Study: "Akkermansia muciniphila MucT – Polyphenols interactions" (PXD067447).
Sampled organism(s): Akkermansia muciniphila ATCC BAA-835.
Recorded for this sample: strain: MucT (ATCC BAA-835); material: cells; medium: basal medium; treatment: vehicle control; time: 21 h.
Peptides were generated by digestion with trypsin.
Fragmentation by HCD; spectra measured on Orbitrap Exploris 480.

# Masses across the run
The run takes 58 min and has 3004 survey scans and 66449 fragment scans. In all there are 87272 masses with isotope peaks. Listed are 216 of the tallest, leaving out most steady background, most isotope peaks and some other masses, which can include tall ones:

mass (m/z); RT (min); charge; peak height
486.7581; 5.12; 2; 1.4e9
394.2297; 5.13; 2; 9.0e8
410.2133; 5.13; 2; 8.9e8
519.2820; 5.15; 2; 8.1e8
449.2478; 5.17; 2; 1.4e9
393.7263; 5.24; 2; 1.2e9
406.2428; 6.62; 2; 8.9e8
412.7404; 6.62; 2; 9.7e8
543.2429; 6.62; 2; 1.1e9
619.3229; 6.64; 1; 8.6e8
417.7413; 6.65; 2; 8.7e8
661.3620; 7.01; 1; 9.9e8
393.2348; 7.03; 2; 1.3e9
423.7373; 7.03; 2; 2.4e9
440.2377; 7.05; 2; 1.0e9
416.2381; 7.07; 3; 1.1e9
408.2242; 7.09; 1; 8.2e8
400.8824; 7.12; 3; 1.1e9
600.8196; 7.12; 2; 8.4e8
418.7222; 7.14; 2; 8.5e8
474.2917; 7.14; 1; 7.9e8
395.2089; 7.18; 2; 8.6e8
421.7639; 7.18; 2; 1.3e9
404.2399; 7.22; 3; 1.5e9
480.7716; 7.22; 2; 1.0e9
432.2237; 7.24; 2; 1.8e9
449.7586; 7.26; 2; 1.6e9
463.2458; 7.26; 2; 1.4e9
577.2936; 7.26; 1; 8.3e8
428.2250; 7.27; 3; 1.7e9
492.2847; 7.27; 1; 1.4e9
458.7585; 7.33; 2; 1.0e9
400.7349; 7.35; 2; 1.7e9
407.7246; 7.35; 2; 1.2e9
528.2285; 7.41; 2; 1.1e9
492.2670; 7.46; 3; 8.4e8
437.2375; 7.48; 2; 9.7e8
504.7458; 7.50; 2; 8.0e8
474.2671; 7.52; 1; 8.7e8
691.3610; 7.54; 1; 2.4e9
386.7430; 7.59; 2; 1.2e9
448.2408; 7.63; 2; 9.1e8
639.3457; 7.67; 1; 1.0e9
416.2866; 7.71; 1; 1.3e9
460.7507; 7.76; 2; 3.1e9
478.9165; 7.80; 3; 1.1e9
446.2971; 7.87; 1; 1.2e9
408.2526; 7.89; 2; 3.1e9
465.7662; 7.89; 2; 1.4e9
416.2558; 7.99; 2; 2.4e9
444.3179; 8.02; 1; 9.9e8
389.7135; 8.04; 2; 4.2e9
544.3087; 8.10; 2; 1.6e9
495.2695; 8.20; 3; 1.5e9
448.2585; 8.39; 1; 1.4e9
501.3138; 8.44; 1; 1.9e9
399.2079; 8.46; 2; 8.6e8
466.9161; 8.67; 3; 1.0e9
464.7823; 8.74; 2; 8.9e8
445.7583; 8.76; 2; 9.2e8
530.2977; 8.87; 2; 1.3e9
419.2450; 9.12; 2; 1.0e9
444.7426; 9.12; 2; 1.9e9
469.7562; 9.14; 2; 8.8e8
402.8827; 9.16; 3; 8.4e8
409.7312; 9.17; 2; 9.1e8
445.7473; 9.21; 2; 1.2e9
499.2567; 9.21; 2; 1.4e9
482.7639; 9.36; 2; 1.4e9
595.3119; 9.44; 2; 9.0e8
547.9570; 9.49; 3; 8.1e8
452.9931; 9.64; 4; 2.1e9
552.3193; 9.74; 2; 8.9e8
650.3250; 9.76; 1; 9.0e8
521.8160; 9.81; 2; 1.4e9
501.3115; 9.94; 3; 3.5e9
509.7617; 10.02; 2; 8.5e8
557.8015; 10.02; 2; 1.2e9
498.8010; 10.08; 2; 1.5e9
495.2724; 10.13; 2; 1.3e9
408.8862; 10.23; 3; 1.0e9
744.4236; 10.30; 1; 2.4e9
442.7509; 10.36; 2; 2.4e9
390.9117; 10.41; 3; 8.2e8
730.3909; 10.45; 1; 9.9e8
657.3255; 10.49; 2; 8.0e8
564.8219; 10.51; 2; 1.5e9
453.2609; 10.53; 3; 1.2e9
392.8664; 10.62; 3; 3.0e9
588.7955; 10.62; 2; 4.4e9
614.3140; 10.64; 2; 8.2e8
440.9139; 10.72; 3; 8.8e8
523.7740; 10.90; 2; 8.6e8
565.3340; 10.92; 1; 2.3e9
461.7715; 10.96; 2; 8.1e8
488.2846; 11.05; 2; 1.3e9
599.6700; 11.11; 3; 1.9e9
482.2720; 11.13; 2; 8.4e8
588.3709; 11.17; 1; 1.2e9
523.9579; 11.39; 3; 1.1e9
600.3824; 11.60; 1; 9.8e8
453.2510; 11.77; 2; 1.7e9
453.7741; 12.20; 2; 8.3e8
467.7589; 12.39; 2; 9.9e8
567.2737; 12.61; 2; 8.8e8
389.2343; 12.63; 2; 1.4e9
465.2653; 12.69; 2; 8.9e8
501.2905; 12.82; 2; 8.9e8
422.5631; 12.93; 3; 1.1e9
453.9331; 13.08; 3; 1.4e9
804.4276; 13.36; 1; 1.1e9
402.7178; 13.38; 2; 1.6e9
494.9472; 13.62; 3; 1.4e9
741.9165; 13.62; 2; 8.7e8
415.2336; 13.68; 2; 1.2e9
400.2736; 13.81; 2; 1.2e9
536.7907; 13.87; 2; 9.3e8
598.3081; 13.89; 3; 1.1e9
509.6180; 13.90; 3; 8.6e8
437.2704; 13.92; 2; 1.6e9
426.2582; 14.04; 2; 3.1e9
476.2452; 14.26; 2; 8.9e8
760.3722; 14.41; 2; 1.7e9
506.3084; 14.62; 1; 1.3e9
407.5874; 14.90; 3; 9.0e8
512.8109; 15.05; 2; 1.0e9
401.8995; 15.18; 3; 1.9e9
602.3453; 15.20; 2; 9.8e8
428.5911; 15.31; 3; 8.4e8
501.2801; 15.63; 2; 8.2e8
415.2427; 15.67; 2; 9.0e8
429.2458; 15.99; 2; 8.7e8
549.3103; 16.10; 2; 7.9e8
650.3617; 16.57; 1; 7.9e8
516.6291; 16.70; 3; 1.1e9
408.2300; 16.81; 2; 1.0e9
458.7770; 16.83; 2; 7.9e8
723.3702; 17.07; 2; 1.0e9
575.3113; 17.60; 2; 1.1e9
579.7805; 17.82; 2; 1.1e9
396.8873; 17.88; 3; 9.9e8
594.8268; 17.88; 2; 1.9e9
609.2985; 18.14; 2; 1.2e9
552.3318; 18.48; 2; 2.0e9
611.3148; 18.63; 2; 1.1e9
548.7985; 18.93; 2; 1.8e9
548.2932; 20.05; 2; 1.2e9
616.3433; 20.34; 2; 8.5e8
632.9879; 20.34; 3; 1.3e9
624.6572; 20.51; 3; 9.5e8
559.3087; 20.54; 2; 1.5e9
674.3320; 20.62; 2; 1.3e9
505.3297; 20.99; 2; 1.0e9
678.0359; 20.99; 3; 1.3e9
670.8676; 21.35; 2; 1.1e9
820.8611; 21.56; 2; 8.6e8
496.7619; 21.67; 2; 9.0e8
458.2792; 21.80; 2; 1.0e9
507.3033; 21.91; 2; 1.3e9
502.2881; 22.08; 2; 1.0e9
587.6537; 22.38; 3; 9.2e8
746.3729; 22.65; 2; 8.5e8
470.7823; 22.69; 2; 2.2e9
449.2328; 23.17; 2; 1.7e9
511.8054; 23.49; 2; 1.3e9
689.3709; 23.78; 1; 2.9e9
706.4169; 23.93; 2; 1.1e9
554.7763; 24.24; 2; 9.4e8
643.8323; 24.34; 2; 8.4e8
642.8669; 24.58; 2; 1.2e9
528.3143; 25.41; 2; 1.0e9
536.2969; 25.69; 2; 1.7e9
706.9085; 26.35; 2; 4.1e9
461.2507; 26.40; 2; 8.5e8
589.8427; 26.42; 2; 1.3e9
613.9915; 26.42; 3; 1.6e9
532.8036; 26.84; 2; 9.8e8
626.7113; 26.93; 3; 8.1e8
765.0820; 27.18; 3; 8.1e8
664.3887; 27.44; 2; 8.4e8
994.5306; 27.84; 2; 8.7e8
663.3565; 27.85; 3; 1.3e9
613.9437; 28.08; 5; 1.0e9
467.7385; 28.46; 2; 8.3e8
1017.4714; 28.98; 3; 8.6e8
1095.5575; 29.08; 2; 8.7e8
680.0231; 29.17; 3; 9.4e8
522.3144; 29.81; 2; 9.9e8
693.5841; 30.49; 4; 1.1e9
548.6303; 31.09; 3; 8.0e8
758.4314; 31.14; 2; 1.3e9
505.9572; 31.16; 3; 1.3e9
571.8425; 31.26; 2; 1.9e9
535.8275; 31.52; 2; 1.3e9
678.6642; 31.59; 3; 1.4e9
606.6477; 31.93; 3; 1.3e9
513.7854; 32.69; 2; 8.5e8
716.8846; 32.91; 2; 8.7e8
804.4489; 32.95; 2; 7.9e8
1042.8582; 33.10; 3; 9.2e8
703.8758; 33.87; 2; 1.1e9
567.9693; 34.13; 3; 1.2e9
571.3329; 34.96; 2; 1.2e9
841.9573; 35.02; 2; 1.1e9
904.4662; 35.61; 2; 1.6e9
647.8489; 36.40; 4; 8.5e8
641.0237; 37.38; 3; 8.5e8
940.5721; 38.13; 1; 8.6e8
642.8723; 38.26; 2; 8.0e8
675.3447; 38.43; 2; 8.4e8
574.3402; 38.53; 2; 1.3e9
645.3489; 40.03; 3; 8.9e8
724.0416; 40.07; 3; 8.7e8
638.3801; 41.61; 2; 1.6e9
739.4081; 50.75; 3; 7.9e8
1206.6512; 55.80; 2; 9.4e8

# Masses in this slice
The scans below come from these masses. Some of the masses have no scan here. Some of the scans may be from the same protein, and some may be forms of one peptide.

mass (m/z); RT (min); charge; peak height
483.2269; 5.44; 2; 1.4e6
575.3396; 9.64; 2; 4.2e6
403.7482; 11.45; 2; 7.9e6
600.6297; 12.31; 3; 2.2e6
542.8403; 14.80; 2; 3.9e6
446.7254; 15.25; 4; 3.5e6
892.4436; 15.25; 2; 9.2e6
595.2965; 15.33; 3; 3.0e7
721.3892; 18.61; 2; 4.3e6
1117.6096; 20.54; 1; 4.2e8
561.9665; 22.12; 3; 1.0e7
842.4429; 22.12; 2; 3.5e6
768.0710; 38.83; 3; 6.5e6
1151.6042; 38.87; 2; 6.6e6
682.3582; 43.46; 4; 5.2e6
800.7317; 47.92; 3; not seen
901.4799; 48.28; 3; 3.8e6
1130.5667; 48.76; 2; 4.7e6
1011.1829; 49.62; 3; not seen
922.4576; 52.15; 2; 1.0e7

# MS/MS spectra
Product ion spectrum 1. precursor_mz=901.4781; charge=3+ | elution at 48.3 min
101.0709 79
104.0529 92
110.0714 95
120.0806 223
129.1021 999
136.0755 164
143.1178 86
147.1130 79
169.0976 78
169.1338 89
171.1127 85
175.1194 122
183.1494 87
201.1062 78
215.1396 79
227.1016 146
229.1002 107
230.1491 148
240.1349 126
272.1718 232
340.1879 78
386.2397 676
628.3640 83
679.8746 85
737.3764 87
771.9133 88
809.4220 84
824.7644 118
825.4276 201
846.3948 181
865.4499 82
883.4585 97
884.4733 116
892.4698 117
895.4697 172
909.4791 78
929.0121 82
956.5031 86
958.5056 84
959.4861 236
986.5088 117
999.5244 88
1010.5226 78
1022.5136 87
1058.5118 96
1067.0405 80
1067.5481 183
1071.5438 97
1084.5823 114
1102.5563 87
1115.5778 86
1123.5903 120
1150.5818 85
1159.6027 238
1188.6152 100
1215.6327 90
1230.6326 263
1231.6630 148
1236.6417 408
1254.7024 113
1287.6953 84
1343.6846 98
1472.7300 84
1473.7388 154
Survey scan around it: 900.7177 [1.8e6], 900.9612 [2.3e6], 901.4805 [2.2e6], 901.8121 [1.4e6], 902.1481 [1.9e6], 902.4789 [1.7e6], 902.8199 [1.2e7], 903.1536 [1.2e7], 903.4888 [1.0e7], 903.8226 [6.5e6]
Top candidate: no reliable match

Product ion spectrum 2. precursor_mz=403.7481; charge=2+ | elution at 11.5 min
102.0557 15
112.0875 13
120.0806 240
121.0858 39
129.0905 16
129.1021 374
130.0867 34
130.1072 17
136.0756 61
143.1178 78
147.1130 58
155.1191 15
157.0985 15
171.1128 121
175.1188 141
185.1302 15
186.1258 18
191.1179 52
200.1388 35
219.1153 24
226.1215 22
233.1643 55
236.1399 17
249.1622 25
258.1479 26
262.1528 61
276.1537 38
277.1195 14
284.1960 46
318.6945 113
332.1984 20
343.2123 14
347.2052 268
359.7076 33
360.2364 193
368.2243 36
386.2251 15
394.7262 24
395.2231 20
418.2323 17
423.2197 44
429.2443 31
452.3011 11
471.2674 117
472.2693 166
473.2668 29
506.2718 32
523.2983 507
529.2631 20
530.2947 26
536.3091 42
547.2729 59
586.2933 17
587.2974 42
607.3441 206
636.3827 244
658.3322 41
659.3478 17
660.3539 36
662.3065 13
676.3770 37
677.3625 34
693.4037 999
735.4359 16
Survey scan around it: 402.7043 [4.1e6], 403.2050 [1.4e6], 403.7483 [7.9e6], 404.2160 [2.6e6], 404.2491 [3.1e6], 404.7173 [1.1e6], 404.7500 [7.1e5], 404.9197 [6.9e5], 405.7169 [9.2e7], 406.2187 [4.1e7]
Top candidate: IGLYGKR 99%
From: ABC transporter related (Amuc_1445, B2UKZ4)
Ions assigned:
* 175.12 = y1
* 360.24 = y3
* 523.30 = y4
* 262.15 = y4++
* 636.38 = y5
* 318.69 = y5++
* 693.40 = y6
* 347.21 = y6++
* 171.11 = b2
* 284.20 = b3
* 343.21 = y3-NH3
* 506.27 = y4-NH3
* 676.38 = y6-NH3
* 143.12 = a2
* 112.09 = immonium R-NH3
* 136.08 = immonium Y

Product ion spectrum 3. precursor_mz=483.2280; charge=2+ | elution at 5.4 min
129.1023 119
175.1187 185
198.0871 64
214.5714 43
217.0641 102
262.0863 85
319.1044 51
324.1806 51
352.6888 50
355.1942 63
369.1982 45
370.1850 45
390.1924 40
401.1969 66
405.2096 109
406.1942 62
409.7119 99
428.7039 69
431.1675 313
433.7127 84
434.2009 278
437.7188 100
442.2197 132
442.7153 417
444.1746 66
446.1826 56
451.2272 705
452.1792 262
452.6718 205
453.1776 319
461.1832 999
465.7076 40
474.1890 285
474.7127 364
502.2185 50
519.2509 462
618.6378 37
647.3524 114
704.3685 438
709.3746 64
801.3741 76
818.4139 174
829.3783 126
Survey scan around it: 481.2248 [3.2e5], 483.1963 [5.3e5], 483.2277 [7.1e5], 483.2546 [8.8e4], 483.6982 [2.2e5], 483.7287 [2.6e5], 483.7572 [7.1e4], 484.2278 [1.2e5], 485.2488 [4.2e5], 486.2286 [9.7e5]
Top candidate: M(+15.99)NGKNTER 99%
From: Lipoprotein (Amuc_0897, B2UQJ5)
Ions assigned:
* 175.12 = y1
* 405.21 = y3
* 519.25 = y4
* 647.35 = y5
* 324.18 = y5++
* 704.37 = y6
* 352.69 = y6++
* 818.41 = y7
* 409.71 = y7++
* 262.09 = b2
* 319.10 = b3
* 502.22 = y4-NH3
* 801.37 = y7-NH3
* 401.20 = y7-NH3++
* 198.09 = b2-CH4SO
* 451.23 = p-CH4SO++
* 474.71 = p-NH3++

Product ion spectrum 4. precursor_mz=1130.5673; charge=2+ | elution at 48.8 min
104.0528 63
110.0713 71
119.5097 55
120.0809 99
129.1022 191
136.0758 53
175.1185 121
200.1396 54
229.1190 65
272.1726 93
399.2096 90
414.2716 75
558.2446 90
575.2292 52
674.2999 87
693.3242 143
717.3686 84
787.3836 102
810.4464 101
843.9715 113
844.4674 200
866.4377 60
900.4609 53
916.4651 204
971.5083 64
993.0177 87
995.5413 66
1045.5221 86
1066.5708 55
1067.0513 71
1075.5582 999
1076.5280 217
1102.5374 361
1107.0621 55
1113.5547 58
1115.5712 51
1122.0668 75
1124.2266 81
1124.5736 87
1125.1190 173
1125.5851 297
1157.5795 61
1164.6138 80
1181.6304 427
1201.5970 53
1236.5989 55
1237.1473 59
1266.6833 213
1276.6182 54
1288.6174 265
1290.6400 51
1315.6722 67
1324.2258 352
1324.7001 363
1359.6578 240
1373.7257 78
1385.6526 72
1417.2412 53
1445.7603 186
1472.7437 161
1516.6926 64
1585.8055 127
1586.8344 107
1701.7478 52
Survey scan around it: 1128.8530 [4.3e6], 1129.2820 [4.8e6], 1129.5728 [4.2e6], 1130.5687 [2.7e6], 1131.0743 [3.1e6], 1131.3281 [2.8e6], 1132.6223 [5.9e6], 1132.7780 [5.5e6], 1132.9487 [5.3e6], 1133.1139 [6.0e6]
Top candidate: GMSPMAVLLAWGEPEQKMAGR with an M+1 precursor 90%
From: Lipoprotein (Amuc_0897, B2UQJ5)
Ions assigned:
* 175.12 = y1
* 916.47 = y8
* 1045.52 = y9
* 1102.54 = y10
* 1288.62 = y11
* 1359.66 = y12
* 1472.74 = y13
* 1585.81 = y14
* 575.23 = b6
* 674.30 = b7
* 787.38 = b8
* 900.46 = b9
* 971.51 = b10
* 1157.58 = b11
* 104.05 = immonium M

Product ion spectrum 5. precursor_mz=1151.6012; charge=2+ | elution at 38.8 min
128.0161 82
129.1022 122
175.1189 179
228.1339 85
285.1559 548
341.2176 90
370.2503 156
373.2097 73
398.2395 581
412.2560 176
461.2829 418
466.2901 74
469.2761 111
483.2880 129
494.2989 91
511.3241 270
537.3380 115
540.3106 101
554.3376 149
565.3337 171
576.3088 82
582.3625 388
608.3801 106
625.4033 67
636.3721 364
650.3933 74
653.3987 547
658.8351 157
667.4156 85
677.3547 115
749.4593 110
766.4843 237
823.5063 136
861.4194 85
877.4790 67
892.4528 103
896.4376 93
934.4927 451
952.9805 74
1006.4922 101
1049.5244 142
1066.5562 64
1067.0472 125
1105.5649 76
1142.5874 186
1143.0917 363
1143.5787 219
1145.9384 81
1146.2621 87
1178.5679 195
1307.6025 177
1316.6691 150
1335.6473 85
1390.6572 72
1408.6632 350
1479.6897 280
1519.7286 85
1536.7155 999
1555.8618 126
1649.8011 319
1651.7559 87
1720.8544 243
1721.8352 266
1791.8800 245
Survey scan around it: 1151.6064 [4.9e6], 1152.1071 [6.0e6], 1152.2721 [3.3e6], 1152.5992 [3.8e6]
Top candidate: AVNLLAALGATEEDGSLTDTGKR 99%
From: Helicase ATP-dependent domain protein (Amuc_1633, B2UM09)
Ions assigned:
* 175.12 = y1
* 461.28 = y4
* 576.31 = y5
* 677.35 = y6
* 877.48 = y8
* 934.49 = y9
* 1049.52 = y10
* 1178.57 = y11
* 1307.60 = y12
* 1408.66 = y13
* 1479.69 = y14
* 1536.72 = y15
* 1649.80 = y16
* 1720.85 = y17
* 1791.88 = y18
* 896.44 = y18++
* 952.98 = y19++
* 1066.56 = y21++
* 285.16 = b3
* 398.24 = b4
* 511.32 = b5
* 582.36 = b6
* 653.40 = b7
* 766.48 = b8
* 823.51 = b9
* 1390.66 = y13-H2O
* 494.30 = b5-NH3
* 565.33 = b6-NH3
* 636.37 = b7-NH3
* 749.46 = b8-NH3
* 625.40 = a7
* 1142.59 = p-H2O++
* 1143.09 = p-NH3++
* 228.13 = internal NL
* 341.22 = internal NLL
* 412.26 = internal NLLA

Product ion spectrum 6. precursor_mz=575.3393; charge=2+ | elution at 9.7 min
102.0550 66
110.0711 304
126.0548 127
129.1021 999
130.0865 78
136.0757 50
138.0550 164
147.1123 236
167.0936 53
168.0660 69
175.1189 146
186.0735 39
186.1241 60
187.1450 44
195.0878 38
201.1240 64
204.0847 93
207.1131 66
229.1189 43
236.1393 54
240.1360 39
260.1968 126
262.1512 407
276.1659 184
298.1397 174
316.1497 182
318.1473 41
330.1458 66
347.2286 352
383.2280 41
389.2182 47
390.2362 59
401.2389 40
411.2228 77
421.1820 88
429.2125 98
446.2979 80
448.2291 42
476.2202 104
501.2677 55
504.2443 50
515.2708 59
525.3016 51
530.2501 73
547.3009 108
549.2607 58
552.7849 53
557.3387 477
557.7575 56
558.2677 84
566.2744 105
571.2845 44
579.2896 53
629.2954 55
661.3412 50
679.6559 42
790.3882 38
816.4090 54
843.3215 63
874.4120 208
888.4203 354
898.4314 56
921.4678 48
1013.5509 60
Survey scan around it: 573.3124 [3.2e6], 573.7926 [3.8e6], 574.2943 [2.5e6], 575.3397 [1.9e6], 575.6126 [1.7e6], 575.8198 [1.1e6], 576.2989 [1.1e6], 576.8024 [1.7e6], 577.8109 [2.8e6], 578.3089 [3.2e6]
Top candidate: no peptide assigned

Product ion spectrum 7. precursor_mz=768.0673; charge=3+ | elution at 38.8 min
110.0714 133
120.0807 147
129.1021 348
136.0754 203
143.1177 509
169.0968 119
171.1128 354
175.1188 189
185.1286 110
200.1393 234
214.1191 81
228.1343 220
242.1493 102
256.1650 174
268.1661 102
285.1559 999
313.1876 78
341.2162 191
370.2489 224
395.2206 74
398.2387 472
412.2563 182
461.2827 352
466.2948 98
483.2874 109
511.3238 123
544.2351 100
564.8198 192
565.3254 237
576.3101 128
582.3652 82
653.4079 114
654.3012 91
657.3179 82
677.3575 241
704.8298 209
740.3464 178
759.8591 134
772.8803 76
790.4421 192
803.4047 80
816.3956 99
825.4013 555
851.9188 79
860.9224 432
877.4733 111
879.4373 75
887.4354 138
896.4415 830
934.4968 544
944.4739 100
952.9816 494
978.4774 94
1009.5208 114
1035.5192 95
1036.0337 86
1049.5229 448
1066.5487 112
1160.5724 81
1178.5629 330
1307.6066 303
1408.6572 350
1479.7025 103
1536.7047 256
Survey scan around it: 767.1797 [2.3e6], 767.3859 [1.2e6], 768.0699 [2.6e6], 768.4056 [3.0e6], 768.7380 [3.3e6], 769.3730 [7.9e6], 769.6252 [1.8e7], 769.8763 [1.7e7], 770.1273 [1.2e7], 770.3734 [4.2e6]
The same neutral mass as scan 5, at another charge and at about the same time. Shared peaks include scan 5's y11, y12, y13, y14, y15, y18++, y19++ and y21++.
Top candidate: AVNLLAALGATEEDGSLTDTGKR 99%
From: Helicase ATP-dependent domain protein (Amuc_1633, B2UM09)
Ions assigned:
* 175.12 = y1
* 461.28 = y4
* 576.31 = y5
* 677.36 = y6
* 790.44 = y7
* 877.47 = y8
* 934.50 = y9
* 1049.52 = y10
* 1178.56 = y11
* 1307.61 = y12
* 654.30 = y12++
* 1408.66 = y13
* 704.83 = y13++
* 1479.70 = y14
* 740.35 = y14++
* 1536.70 = y15
* 825.40 = y16++
* 860.92 = y17++
* 896.44 = y18++
* 952.98 = y19++
* 1009.52 = y20++
* 1066.55 = y21++
* 171.11 = b2
* 285.16 = b3
* 398.24 = b4
* 511.32 = b5
* 582.37 = b6
* 759.86 = y15-H2O++
* 816.40 = y16-H2O++
* 851.92 = y17-H2O++
* 887.44 = y18-H2O++
* 944.47 = y19-NH3++
* 143.12 = a2
* 185.13 = internal LA
* 200.14 = internal NL-CO
* 214.12 = internal VN
* 228.13 = internal NL
* 242.15 = internal ALG
* 256.17 = internal LAA
* 313.19 = internal AALG
* 341.22 = internal NLL
* 412.26 = internal NLLA

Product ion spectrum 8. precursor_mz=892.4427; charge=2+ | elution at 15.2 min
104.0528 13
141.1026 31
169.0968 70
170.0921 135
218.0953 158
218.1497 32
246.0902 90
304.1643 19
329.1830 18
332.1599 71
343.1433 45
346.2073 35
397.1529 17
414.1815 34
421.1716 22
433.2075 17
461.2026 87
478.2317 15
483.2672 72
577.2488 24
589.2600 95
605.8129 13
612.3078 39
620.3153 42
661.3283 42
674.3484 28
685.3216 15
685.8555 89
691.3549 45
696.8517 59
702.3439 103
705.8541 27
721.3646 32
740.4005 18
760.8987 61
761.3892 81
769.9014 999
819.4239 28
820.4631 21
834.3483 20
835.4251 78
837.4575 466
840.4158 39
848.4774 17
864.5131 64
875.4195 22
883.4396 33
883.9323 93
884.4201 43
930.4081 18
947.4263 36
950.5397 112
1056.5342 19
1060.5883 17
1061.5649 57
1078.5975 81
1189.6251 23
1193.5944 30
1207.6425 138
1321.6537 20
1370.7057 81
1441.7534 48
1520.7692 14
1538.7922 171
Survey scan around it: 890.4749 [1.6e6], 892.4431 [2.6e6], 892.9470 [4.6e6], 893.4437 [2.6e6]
Top candidate: NMPAYEQLPKEHQAK 99%
From: Lipoprotein (Amuc_0897, B2UQJ5)
Ions assigned:
* 218.15 = y2
* 346.21 = y3
* 483.27 = y4
* 612.31 = y5
* 740.40 = y6
* 837.46 = y7
* 950.54 = y8
* 1078.60 = y9
* 1207.64 = y10
* 1370.71 = y11
* 685.86 = y11++
* 1441.75 = y12
* 1538.79 = y13
* 769.90 = y13++
* 835.43 = y14++
* 246.09 = b2
* 343.14 = b3
* 414.18 = b4
* 577.25 = b5
* 834.35 = b7
* 947.43 = b8
* 329.18 = y3-NH3
* 1060.59 = y9-H2O
* 1061.56 = y9-NH3
* 1189.63 = y10-H2O
* 1520.77 = y13-H2O
* 760.90 = y13-H2O++
* 761.39 = y13-NH3++
* 397.15 = b4-NH3
* 930.41 = b8-NH3
* 218.10 = a2
* 883.44 = p-H2O++
* 883.93 = p-NH3++
* 141.10 = internal PA-CO
* 169.10 = internal PA
* 332.16 = internal PAY
* 421.17 = internal YEQ
* 461.20 = internal PAYE
* 589.26 = internal PAYEQ
* 620.32 = internal PKEHQ
* 691.35 = internal PKEHQA
* 702.34 = internal PAYEQL
* 104.05 = immonium M

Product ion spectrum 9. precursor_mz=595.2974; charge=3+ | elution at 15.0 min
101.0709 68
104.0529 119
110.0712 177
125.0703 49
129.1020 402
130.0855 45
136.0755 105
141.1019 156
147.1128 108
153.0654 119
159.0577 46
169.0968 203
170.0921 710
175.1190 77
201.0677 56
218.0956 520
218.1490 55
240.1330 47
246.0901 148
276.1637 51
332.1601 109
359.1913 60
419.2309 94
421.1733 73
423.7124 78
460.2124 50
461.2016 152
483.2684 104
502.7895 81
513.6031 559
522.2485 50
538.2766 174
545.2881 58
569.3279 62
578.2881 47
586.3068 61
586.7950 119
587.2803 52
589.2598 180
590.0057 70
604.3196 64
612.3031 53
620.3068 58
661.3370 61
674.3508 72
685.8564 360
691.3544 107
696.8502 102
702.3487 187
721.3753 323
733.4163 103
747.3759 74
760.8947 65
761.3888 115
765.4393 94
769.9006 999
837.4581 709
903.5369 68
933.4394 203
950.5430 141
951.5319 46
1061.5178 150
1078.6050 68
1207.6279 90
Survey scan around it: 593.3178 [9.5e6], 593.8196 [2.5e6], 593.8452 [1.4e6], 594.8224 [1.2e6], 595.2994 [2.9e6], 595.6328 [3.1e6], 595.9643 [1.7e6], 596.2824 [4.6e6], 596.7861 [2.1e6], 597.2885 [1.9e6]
Same neutral mass as scan 8, in a different charge state and at about the same time. The peaks in common include scan 8's y4, y5, y7, y8, y9, y10, y11++ and y13++.
Top candidate: NMPAYEQLPKEHQAK 99%
From: Lipoprotein (Amuc_0897, B2UQJ5)
Ions assigned:
* 147.11 = y1
* 218.15 = y2
* 483.27 = y4
* 612.30 = y5
* 837.46 = y7
* 419.23 = y7++
* 950.54 = y8
* 1078.61 = y9
* 1207.63 = y10
* 604.32 = y10++
* 685.86 = y11++
* 721.38 = y12++
* 769.90 = y13++
* 513.60 = y13+++
* 246.09 = b2
* 586.80 = b10++
* 129.10 = y1-H2O
* 130.09 = y1-NH3
* 760.89 = y13-H2O++
* 761.39 = y13-NH3++
* 578.29 = b10-NH3++
* 218.10 = a2
* 141.10 = internal PA-CO
* 169.10 = internal PA
* 332.16 = internal PAY
* 421.17 = internal YEQ
* 461.20 = internal PAYE
* 589.26 = internal PAYEQ
* 691.35 = internal PKEHQA
* 702.35 = internal PAYEQL
* 101.07 = immonium Q
* 104.05 = immonium M
* 110.07 = immonium H
* 136.08 = immonium Y

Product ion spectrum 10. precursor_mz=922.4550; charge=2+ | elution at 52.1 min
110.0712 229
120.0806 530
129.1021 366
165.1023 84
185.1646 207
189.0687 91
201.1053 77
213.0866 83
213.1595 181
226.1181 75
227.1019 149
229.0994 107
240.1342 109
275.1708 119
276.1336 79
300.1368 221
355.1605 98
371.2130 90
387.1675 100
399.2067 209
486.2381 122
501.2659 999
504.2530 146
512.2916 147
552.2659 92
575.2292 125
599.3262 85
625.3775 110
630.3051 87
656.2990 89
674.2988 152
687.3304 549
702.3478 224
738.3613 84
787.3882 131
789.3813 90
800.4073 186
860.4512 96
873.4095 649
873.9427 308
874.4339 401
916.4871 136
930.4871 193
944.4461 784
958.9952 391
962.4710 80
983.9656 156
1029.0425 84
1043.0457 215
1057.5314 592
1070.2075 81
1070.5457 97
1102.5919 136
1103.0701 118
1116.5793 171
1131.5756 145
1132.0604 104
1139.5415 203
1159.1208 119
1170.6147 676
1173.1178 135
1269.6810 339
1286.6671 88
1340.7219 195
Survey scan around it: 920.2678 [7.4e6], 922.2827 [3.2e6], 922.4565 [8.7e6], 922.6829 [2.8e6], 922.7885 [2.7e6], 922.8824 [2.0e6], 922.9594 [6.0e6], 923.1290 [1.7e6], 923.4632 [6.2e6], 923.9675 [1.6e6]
Top candidate: GMSPMAVLLAWGEPEQK 99%
From: Lipoprotein (Amuc_0897, B2UQJ5)
Ions assigned:
* 275.17 = y2
* 501.27 = y4
* 630.31 = y5
* 687.33 = y6
* 873.41 = y7
* 944.45 = y8
* 1057.53 = y9
* 1170.61 = y10
* 1269.68 = y11
* 1340.72 = y12
* 189.07 = b2
* 575.23 = b6
* 674.30 = b7
* 787.39 = b8
* 129.10 = y1-H2O
* 185.16 = internal VL-CO
* 201.11 = internal PM-CO
* 213.16 = internal VL
* 227.10 = internal EP
* 229.10 = internal PM
* 300.14 = internal PMA
* 355.16 = internal PEQ
* 387.17 = internal SPMA
* 399.21 = internal PMAV
* 512.29 = internal PMAVL
* 625.38 = internal PMAVLL

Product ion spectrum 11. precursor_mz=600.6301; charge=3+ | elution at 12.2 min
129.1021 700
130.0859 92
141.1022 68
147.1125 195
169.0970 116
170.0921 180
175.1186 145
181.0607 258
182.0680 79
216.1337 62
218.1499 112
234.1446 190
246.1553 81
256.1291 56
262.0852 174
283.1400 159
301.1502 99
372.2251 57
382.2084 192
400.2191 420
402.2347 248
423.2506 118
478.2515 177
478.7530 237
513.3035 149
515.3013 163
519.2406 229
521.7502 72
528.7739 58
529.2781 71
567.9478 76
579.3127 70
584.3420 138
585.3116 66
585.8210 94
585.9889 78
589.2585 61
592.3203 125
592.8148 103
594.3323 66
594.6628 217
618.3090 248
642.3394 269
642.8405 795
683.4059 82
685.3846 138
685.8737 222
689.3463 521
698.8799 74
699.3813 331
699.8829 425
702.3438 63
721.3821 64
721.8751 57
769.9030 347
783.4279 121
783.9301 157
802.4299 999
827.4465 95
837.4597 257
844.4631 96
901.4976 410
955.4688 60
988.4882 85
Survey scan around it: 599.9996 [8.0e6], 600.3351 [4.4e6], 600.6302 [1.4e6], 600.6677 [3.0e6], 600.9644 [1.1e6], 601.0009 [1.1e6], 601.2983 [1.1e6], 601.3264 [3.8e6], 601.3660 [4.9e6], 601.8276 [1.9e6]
Relative to scan 8, this peptide measures about 16.00 Da heavier. Shared peaks include scan 8's y2, y7 and y13++. Shifted by that mass: that scan's b2 to 262.09.
Top candidate: NM(+15.99)PAYEQLPKEHQAK 90%
From: Lipoprotein (Amuc_0897, B2UQJ5)
Ions assigned:
* 147.11 = y1
* 218.15 = y2
* 837.46 = y7
* 721.38 = y12++
* 769.90 = y13++
* 262.09 = b2
* 129.10 = y1-H2O
* 130.09 = y1-NH3
Probably co-isolated: GDKVLAVGDEAK/2 at m/z 601.33, with b3 301.15, b4 400.22, b5 513.30, y5 519.24, b6 584.34, y6 618.31, b7 683.41, y7 689.35, y8 802.43, y9 901.50

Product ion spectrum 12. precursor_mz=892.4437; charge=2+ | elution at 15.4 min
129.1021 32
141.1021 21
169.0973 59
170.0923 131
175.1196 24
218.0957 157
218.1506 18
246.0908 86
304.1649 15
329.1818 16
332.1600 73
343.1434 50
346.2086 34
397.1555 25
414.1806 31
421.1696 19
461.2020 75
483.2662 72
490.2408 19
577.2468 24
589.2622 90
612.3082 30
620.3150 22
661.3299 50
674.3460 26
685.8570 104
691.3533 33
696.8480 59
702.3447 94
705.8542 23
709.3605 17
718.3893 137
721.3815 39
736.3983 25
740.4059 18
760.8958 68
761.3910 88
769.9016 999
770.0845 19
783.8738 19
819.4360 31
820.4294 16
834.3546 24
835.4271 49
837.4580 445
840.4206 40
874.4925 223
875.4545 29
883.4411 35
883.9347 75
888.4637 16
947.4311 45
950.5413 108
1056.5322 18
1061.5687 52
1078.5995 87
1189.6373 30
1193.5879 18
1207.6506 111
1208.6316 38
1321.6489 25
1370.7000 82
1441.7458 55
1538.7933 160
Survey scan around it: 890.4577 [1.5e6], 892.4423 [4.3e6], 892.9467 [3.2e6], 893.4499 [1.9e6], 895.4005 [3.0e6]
Same precursor as scan 8 and at about the same time. Shared peaks include scan 8's y9, y10, y11, y11++, y12, y13, y13++ and y14++.
Top candidate: NMPAYEQLPKEHQAK 99%
From: Lipoprotein (Amuc_0897, B2UQJ5)
Ions assigned:
* 218.15 = y2
* 346.21 = y3
* 483.27 = y4
* 612.31 = y5
* 740.41 = y6
* 837.46 = y7
* 950.54 = y8
* 1078.60 = y9
* 1207.65 = y10
* 1370.70 = y11
* 685.86 = y11++
* 1441.75 = y12
* 721.38 = y12++
* 1538.79 = y13
* 769.90 = y13++
* 835.43 = y14++
* 246.09 = b2
* 343.14 = b3
* 414.18 = b4
* 577.25 = b5
* 834.35 = b7
* 947.43 = b8
* 783.87 = b13++
* 129.10 = y1-H2O
* 329.18 = y3-NH3
* 820.43 = y7-NH3
* 1061.57 = y9-NH3
* 1189.64 = y10-H2O
* 760.90 = y13-H2O++
* 761.39 = y13-NH3++
* 397.16 = b4-NH3
* 218.10 = a2
* 883.44 = p-H2O++
* 883.93 = p-NH3++
* 141.10 = internal PA-CO
* 169.10 = internal PA
* 332.16 = internal PAY
* 421.17 = internal YEQ
* 461.20 = internal PAYE
* 589.26 = internal PAYEQ
* 620.32 = internal PKEHQ
* 691.35 = internal PKEHQA
* 702.34 = internal PAYEQL

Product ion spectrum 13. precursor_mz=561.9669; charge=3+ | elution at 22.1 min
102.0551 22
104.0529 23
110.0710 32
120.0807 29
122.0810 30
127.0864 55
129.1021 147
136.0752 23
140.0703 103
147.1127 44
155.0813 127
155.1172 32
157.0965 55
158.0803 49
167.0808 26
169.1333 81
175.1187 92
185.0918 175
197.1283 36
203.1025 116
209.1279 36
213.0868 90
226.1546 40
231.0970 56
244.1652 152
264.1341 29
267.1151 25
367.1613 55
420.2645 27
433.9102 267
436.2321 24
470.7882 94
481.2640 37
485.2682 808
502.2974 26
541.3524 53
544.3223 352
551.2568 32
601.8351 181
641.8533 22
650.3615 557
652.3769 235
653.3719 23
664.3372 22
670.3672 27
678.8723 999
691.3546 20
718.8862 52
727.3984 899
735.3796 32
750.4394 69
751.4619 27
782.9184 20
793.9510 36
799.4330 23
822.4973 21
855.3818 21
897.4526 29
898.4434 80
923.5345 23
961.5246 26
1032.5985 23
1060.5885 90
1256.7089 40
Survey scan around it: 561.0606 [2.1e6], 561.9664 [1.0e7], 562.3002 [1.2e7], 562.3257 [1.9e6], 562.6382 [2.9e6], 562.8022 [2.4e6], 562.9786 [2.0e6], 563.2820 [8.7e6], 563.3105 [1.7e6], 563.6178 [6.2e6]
Top candidate: ETPGPDFTAARPAVVR 99%
From: Helicase ATP-dependent domain protein (Amuc_1633, B2UM09)
Ions assigned:
* 175.12 = y1
* 420.26 = y8++
* 470.79 = y9++
* 544.32 = y10++
* 601.84 = y11++
* 650.36 = y12++
* 678.87 = y13++
* 727.40 = y14++
* 485.27 = y14+++
* 231.10 = b2
* 751.46 = y7-NH3
* 822.50 = y8-NH3
* 923.53 = y9-NH3
* 641.85 = y12-NH3++
* 718.89 = y14-NH3++
* 213.09 = b2-H2O
* 367.16 = b4-H2O
* 102.06 = a1
* 203.10 = a2
* 127.09 = internal PG-CO
* 155.08 = internal PG
* 120.08 = immonium F

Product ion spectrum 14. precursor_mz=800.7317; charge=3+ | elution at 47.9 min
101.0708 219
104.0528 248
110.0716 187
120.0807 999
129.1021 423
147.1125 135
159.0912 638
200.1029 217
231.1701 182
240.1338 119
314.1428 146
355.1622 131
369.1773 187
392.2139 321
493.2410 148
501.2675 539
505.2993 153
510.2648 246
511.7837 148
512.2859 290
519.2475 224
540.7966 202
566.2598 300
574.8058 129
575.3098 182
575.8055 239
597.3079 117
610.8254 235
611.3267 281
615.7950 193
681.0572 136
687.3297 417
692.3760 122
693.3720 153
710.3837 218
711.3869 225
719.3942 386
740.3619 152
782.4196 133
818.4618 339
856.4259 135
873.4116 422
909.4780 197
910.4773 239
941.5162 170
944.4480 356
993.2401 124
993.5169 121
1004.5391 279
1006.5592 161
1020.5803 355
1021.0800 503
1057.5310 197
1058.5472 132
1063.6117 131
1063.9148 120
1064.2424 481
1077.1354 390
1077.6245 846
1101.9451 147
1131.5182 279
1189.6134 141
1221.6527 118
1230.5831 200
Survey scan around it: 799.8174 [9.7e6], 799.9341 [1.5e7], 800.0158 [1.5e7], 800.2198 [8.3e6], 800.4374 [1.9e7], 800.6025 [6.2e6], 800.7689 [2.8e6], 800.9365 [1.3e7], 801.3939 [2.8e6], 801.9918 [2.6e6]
Relative to scan 10, this peptide measures about 556.28 Da heavier. Shared peaks include scan 10's y4, y6, y7, y8 and y9. Moved by the same mass: scan 10's b6 to 1131.52 (b11 here), b7 to 1230.58 (b12 here).
Top candidate: GELEKGMSPMAVLLAWGEPEQK 90%
From: Lipoprotein (Amuc_0897, B2UQJ5)
Ions assigned:
* 147.11 = y1
* 501.27 = y4
* 687.33 = y6
* 873.41 = y7
* 944.45 = y8
* 1057.53 = y9
* 1131.52 = b11
* 566.26 = b11++
* 1230.58 = b12
* 615.80 = b12++
* 129.10 = y1-H2O
* 355.16 = internal PEQ
* 512.29 = internal PMAVL
* 101.07 = immonium Q
* 104.05 = immonium M
* 159.09 = immonium W
Probably co-isolated: QANPVSIAQLGSAMVL/2 at m/z 799.93, with b2 200.10, y2 231.17, b3 314.14, b5 510.26, b7 710.38, b9 909.48

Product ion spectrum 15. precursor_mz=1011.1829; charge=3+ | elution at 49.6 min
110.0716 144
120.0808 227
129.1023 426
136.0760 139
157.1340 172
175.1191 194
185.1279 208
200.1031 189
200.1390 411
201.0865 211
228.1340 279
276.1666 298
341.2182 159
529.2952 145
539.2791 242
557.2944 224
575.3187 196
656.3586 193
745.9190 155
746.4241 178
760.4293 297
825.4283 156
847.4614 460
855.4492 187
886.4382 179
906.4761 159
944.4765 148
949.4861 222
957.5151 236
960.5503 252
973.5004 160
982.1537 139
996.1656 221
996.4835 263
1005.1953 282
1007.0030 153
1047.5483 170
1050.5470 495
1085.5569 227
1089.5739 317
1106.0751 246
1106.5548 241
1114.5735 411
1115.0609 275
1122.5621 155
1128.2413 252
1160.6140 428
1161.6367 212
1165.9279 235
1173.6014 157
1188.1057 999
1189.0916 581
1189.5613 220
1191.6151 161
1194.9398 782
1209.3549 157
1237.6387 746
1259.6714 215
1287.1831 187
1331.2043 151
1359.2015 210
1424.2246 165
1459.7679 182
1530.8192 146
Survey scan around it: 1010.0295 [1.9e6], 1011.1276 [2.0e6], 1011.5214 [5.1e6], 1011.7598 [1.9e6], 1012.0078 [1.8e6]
Top candidate: LAEGSVVFQGEHFVAAEVAELSGKAVETR with an M+1 precursor 90%
From: Helicase ATP-dependent domain protein (Amuc_1633, B2UM09)
Ions assigned:
* 175.12 = y1
* 276.17 = y2
* 575.32 = y5
* 760.43 = y7
* 847.46 = y8
* 960.55 = y9
* 1089.57 = y10
* 1160.61 = y11
* 1259.67 = y12
* 1459.77 = y14
* 1530.82 = y15
* 957.52 = y18++
* 1050.55 = y20++
* 1114.57 = y21++
* 1188.11 = y22++
* 1237.64 = y23++
* 1287.18 = y24++
* 1359.20 = y26++
* 949.49 = y27+++
* 185.13 = b2
* 557.29 = b6
* 656.36 = b7
* 886.44 = b17++
* 1106.08 = y21-NH3++
* 539.28 = b6-H2O
* 157.13 = a2
* 529.30 = a6
* 1005.20 = p-NH3+++
* 200.14 = internal KA
* 201.09 = internal AE
* 110.07 = immonium H
* 120.08 = immonium F

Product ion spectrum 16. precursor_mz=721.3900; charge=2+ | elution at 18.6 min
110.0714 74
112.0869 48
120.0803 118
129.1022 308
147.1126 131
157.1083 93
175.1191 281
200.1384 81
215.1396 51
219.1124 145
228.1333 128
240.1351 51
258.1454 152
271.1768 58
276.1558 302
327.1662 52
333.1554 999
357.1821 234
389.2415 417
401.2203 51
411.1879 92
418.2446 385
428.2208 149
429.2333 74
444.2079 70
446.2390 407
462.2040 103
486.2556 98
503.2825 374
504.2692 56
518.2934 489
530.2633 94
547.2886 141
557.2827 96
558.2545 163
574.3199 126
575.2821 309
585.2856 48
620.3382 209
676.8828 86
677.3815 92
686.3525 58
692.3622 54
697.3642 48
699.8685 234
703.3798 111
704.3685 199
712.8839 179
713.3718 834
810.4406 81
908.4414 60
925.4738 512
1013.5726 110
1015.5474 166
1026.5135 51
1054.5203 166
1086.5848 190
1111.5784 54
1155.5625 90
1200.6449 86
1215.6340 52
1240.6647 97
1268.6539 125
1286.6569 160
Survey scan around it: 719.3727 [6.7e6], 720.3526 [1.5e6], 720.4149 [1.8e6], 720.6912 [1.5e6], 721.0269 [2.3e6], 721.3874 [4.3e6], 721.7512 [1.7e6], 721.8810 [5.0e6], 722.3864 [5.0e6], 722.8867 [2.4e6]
Top candidate: KEAANQAEALLQR 35%
From: ABC transporter related (Amuc_1445, B2UKZ4), if the peptide is right
Ions assigned:
* 175.12 = y1
* 258.15 = b2
* 357.18 = b7++
* 1026.51 = b10
* 157.11 = y1-H2O
* 240.14 = b2-H2O
* 712.88 = p-NH3++
* 112.09 = immonium R-NH3

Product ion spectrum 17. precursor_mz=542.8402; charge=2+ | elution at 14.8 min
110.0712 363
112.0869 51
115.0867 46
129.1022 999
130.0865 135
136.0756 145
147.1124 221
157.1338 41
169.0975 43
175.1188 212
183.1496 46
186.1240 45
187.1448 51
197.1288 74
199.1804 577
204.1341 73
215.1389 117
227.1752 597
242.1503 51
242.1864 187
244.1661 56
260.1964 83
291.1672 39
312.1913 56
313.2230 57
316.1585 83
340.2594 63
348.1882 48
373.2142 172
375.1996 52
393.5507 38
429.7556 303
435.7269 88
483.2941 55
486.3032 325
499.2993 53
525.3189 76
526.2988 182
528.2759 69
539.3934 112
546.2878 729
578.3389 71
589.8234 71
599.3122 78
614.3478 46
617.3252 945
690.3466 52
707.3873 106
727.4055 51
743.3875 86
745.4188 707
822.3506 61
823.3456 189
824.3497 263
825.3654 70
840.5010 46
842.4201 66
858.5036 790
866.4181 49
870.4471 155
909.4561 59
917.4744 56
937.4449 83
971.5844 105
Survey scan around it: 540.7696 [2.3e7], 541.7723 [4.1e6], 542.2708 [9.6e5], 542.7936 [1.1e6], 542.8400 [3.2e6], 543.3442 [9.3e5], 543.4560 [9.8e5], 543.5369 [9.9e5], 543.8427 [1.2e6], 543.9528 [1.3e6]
Top candidate: ILLKAPTGSGK 99%
From: Helicase ATP-dependent domain protein (Amuc_1633, B2UM09)
Ions assigned:
* 147.11 = y1
* 204.13 = y2
* 291.17 = y3
* 348.19 = y4
* 546.29 = y6
* 617.33 = y7
* 745.42 = y8
* 373.21 = y8++
* 858.50 = y9
* 429.76 = y9++
* 971.58 = y10
* 227.18 = b2
* 340.26 = b3
* 539.39 = b5
* 129.10 = y1-H2O
* 130.09 = y1-NH3
* 186.12 = y2-H2O
* 528.28 = y6-H2O
* 599.31 = y7-H2O
* 727.41 = y8-H2O
* 840.50 = y9-H2O
* 199.18 = a2
* 169.10 = internal AP
* 242.19 = internal LK
* 313.22 = internal LKA

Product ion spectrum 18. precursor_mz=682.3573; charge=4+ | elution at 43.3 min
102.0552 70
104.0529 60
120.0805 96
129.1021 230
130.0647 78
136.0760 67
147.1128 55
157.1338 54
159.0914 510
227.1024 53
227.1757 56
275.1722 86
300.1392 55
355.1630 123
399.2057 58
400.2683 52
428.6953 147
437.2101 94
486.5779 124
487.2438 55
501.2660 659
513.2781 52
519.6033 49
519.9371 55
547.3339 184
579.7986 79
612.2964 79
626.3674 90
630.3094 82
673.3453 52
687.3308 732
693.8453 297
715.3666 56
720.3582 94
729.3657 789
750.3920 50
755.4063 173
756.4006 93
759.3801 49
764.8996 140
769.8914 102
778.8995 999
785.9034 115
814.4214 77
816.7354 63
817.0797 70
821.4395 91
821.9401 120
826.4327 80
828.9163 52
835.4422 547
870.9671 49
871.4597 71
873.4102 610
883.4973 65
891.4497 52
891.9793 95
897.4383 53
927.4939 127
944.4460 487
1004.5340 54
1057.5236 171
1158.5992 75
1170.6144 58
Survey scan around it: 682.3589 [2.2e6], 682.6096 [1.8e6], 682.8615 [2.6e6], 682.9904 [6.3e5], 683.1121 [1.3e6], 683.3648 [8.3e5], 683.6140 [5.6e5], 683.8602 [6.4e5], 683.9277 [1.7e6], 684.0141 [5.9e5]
Against scan 14, this peptide measures about 326.23 Da heavier. The peaks in common include that scan's y1, y4, y6, y7, y8 and y9. Shifted by that mass, divided by the ion's charge: scan 14's b11++ to 729.37 (b14++ here), b12++ to 778.90 (b15++ here).
Top candidate: VARGELEKGMSPMAVLLAWGEPEQK 99%
From: Lipoprotein (Amuc_0897, B2UQJ5)
Ions assigned:
* 147.11 = y1
* 275.17 = y2
* 501.27 = y4
* 630.31 = y5
* 687.33 = y6
* 873.41 = y7
* 437.21 = y7++
* 944.45 = y8
* 1057.52 = y9
* 1170.61 = y10
* 513.28 = b5
* 626.37 = b6
* 755.41 = b7
* 883.50 = b8
* 1158.60 = b11
* 579.80 = b11++
* 693.85 = b13++
* 729.37 = b14++
* 486.58 = b14+++
* 778.90 = b15++
* 519.60 = b15+++
* 835.44 = b16++
* 891.98 = b17++
* 927.49 = b18++
* 129.10 = y1-H2O
* 612.30 = y5-H2O
* 428.70 = y7-NH3++
* 720.36 = b14-H2O++
* 769.89 = b15-H2O++
* 826.43 = b16-H2O++
* 227.10 = internal EP
* 227.18 = internal LL
* 300.14 = internal PMA
* 355.16 = internal PEQ
* 399.21 = internal PMAV
* 102.06 = immonium E
* 104.05 = immonium M
* 159.09 = immonium W
* 519.94 = b15+++ isotope

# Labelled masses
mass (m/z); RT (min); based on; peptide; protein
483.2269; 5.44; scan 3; M(+15.99)NGKNTER; Lipoprotein (B2UQJ5)
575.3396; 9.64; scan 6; unknown; -
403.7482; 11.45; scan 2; IGLYGKR; ABC transporter related (B2UKZ4)
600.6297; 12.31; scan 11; NM(+15.99)PAYEQLPKEHQAK; Lipoprotein (B2UQJ5)
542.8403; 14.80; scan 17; ILLKAPTGSGK; Helicase ATP-dependent domain protein (B2UM09)
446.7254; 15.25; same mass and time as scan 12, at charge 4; NMPAYEQLPKEHQAK; Lipoprotein (B2UQJ5)
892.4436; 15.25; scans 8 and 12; NMPAYEQLPKEHQAK; Lipoprotein (B2UQJ5)
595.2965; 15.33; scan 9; NMPAYEQLPKEHQAK; Lipoprotein (B2UQJ5)
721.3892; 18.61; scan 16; KEAANQAEALLQR (only a guess); ABC transporter related (B2UKZ4), if the peptide is right
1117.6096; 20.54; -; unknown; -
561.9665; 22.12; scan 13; ETPGPDFTAARPAVVR; Helicase ATP-dependent domain protein (B2UM09)
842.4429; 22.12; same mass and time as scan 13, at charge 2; ETPGPDFTAARPAVVR; Helicase ATP-dependent domain protein (B2UM09)
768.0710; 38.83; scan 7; AVNLLAALGATEEDGSLTDTGKR; Helicase ATP-dependent domain protein (B2UM09)
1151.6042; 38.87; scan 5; AVNLLAALGATEEDGSLTDTGKR; Helicase ATP-dependent domain protein (B2UM09)
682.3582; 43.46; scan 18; VARGELEKGMSPMAVLLAWGEPEQK; Lipoprotein (B2UQJ5)
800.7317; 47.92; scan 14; GELEKGMSPMAVLLAWGEPEQK; Lipoprotein (B2UQJ5)
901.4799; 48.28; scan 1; unknown; -
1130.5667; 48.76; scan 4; GMSPMAVLLAWGEPEQKMAGR with an M+1 precursor; Lipoprotein (B2UQJ5)
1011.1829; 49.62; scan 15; LAEGSVVFQGEHFVAAEVAELSGKAVETR with an M+1 precursor; Helicase ATP-dependent domain protein (B2UM09)
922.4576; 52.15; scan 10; GMSPMAVLLAWGEPEQK; Lipoprotein (B2UQJ5)

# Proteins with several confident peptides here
- Scans 3, 4, 8, 9, 10, 11, 12, 14 and 18: 6 peptides of Lipoprotein (Amuc_0897, B2UQJ5). These scans cover residues 32-83 of its 145 residues.
- Scans 5, 7, 13, 15 and 17: 4 peptides of Helicase ATP-dependent domain protein (Amuc_1633, B2UM09). These scans cover residues 26-36, 403-425, 533-548 and 579-607 of its 861 residues.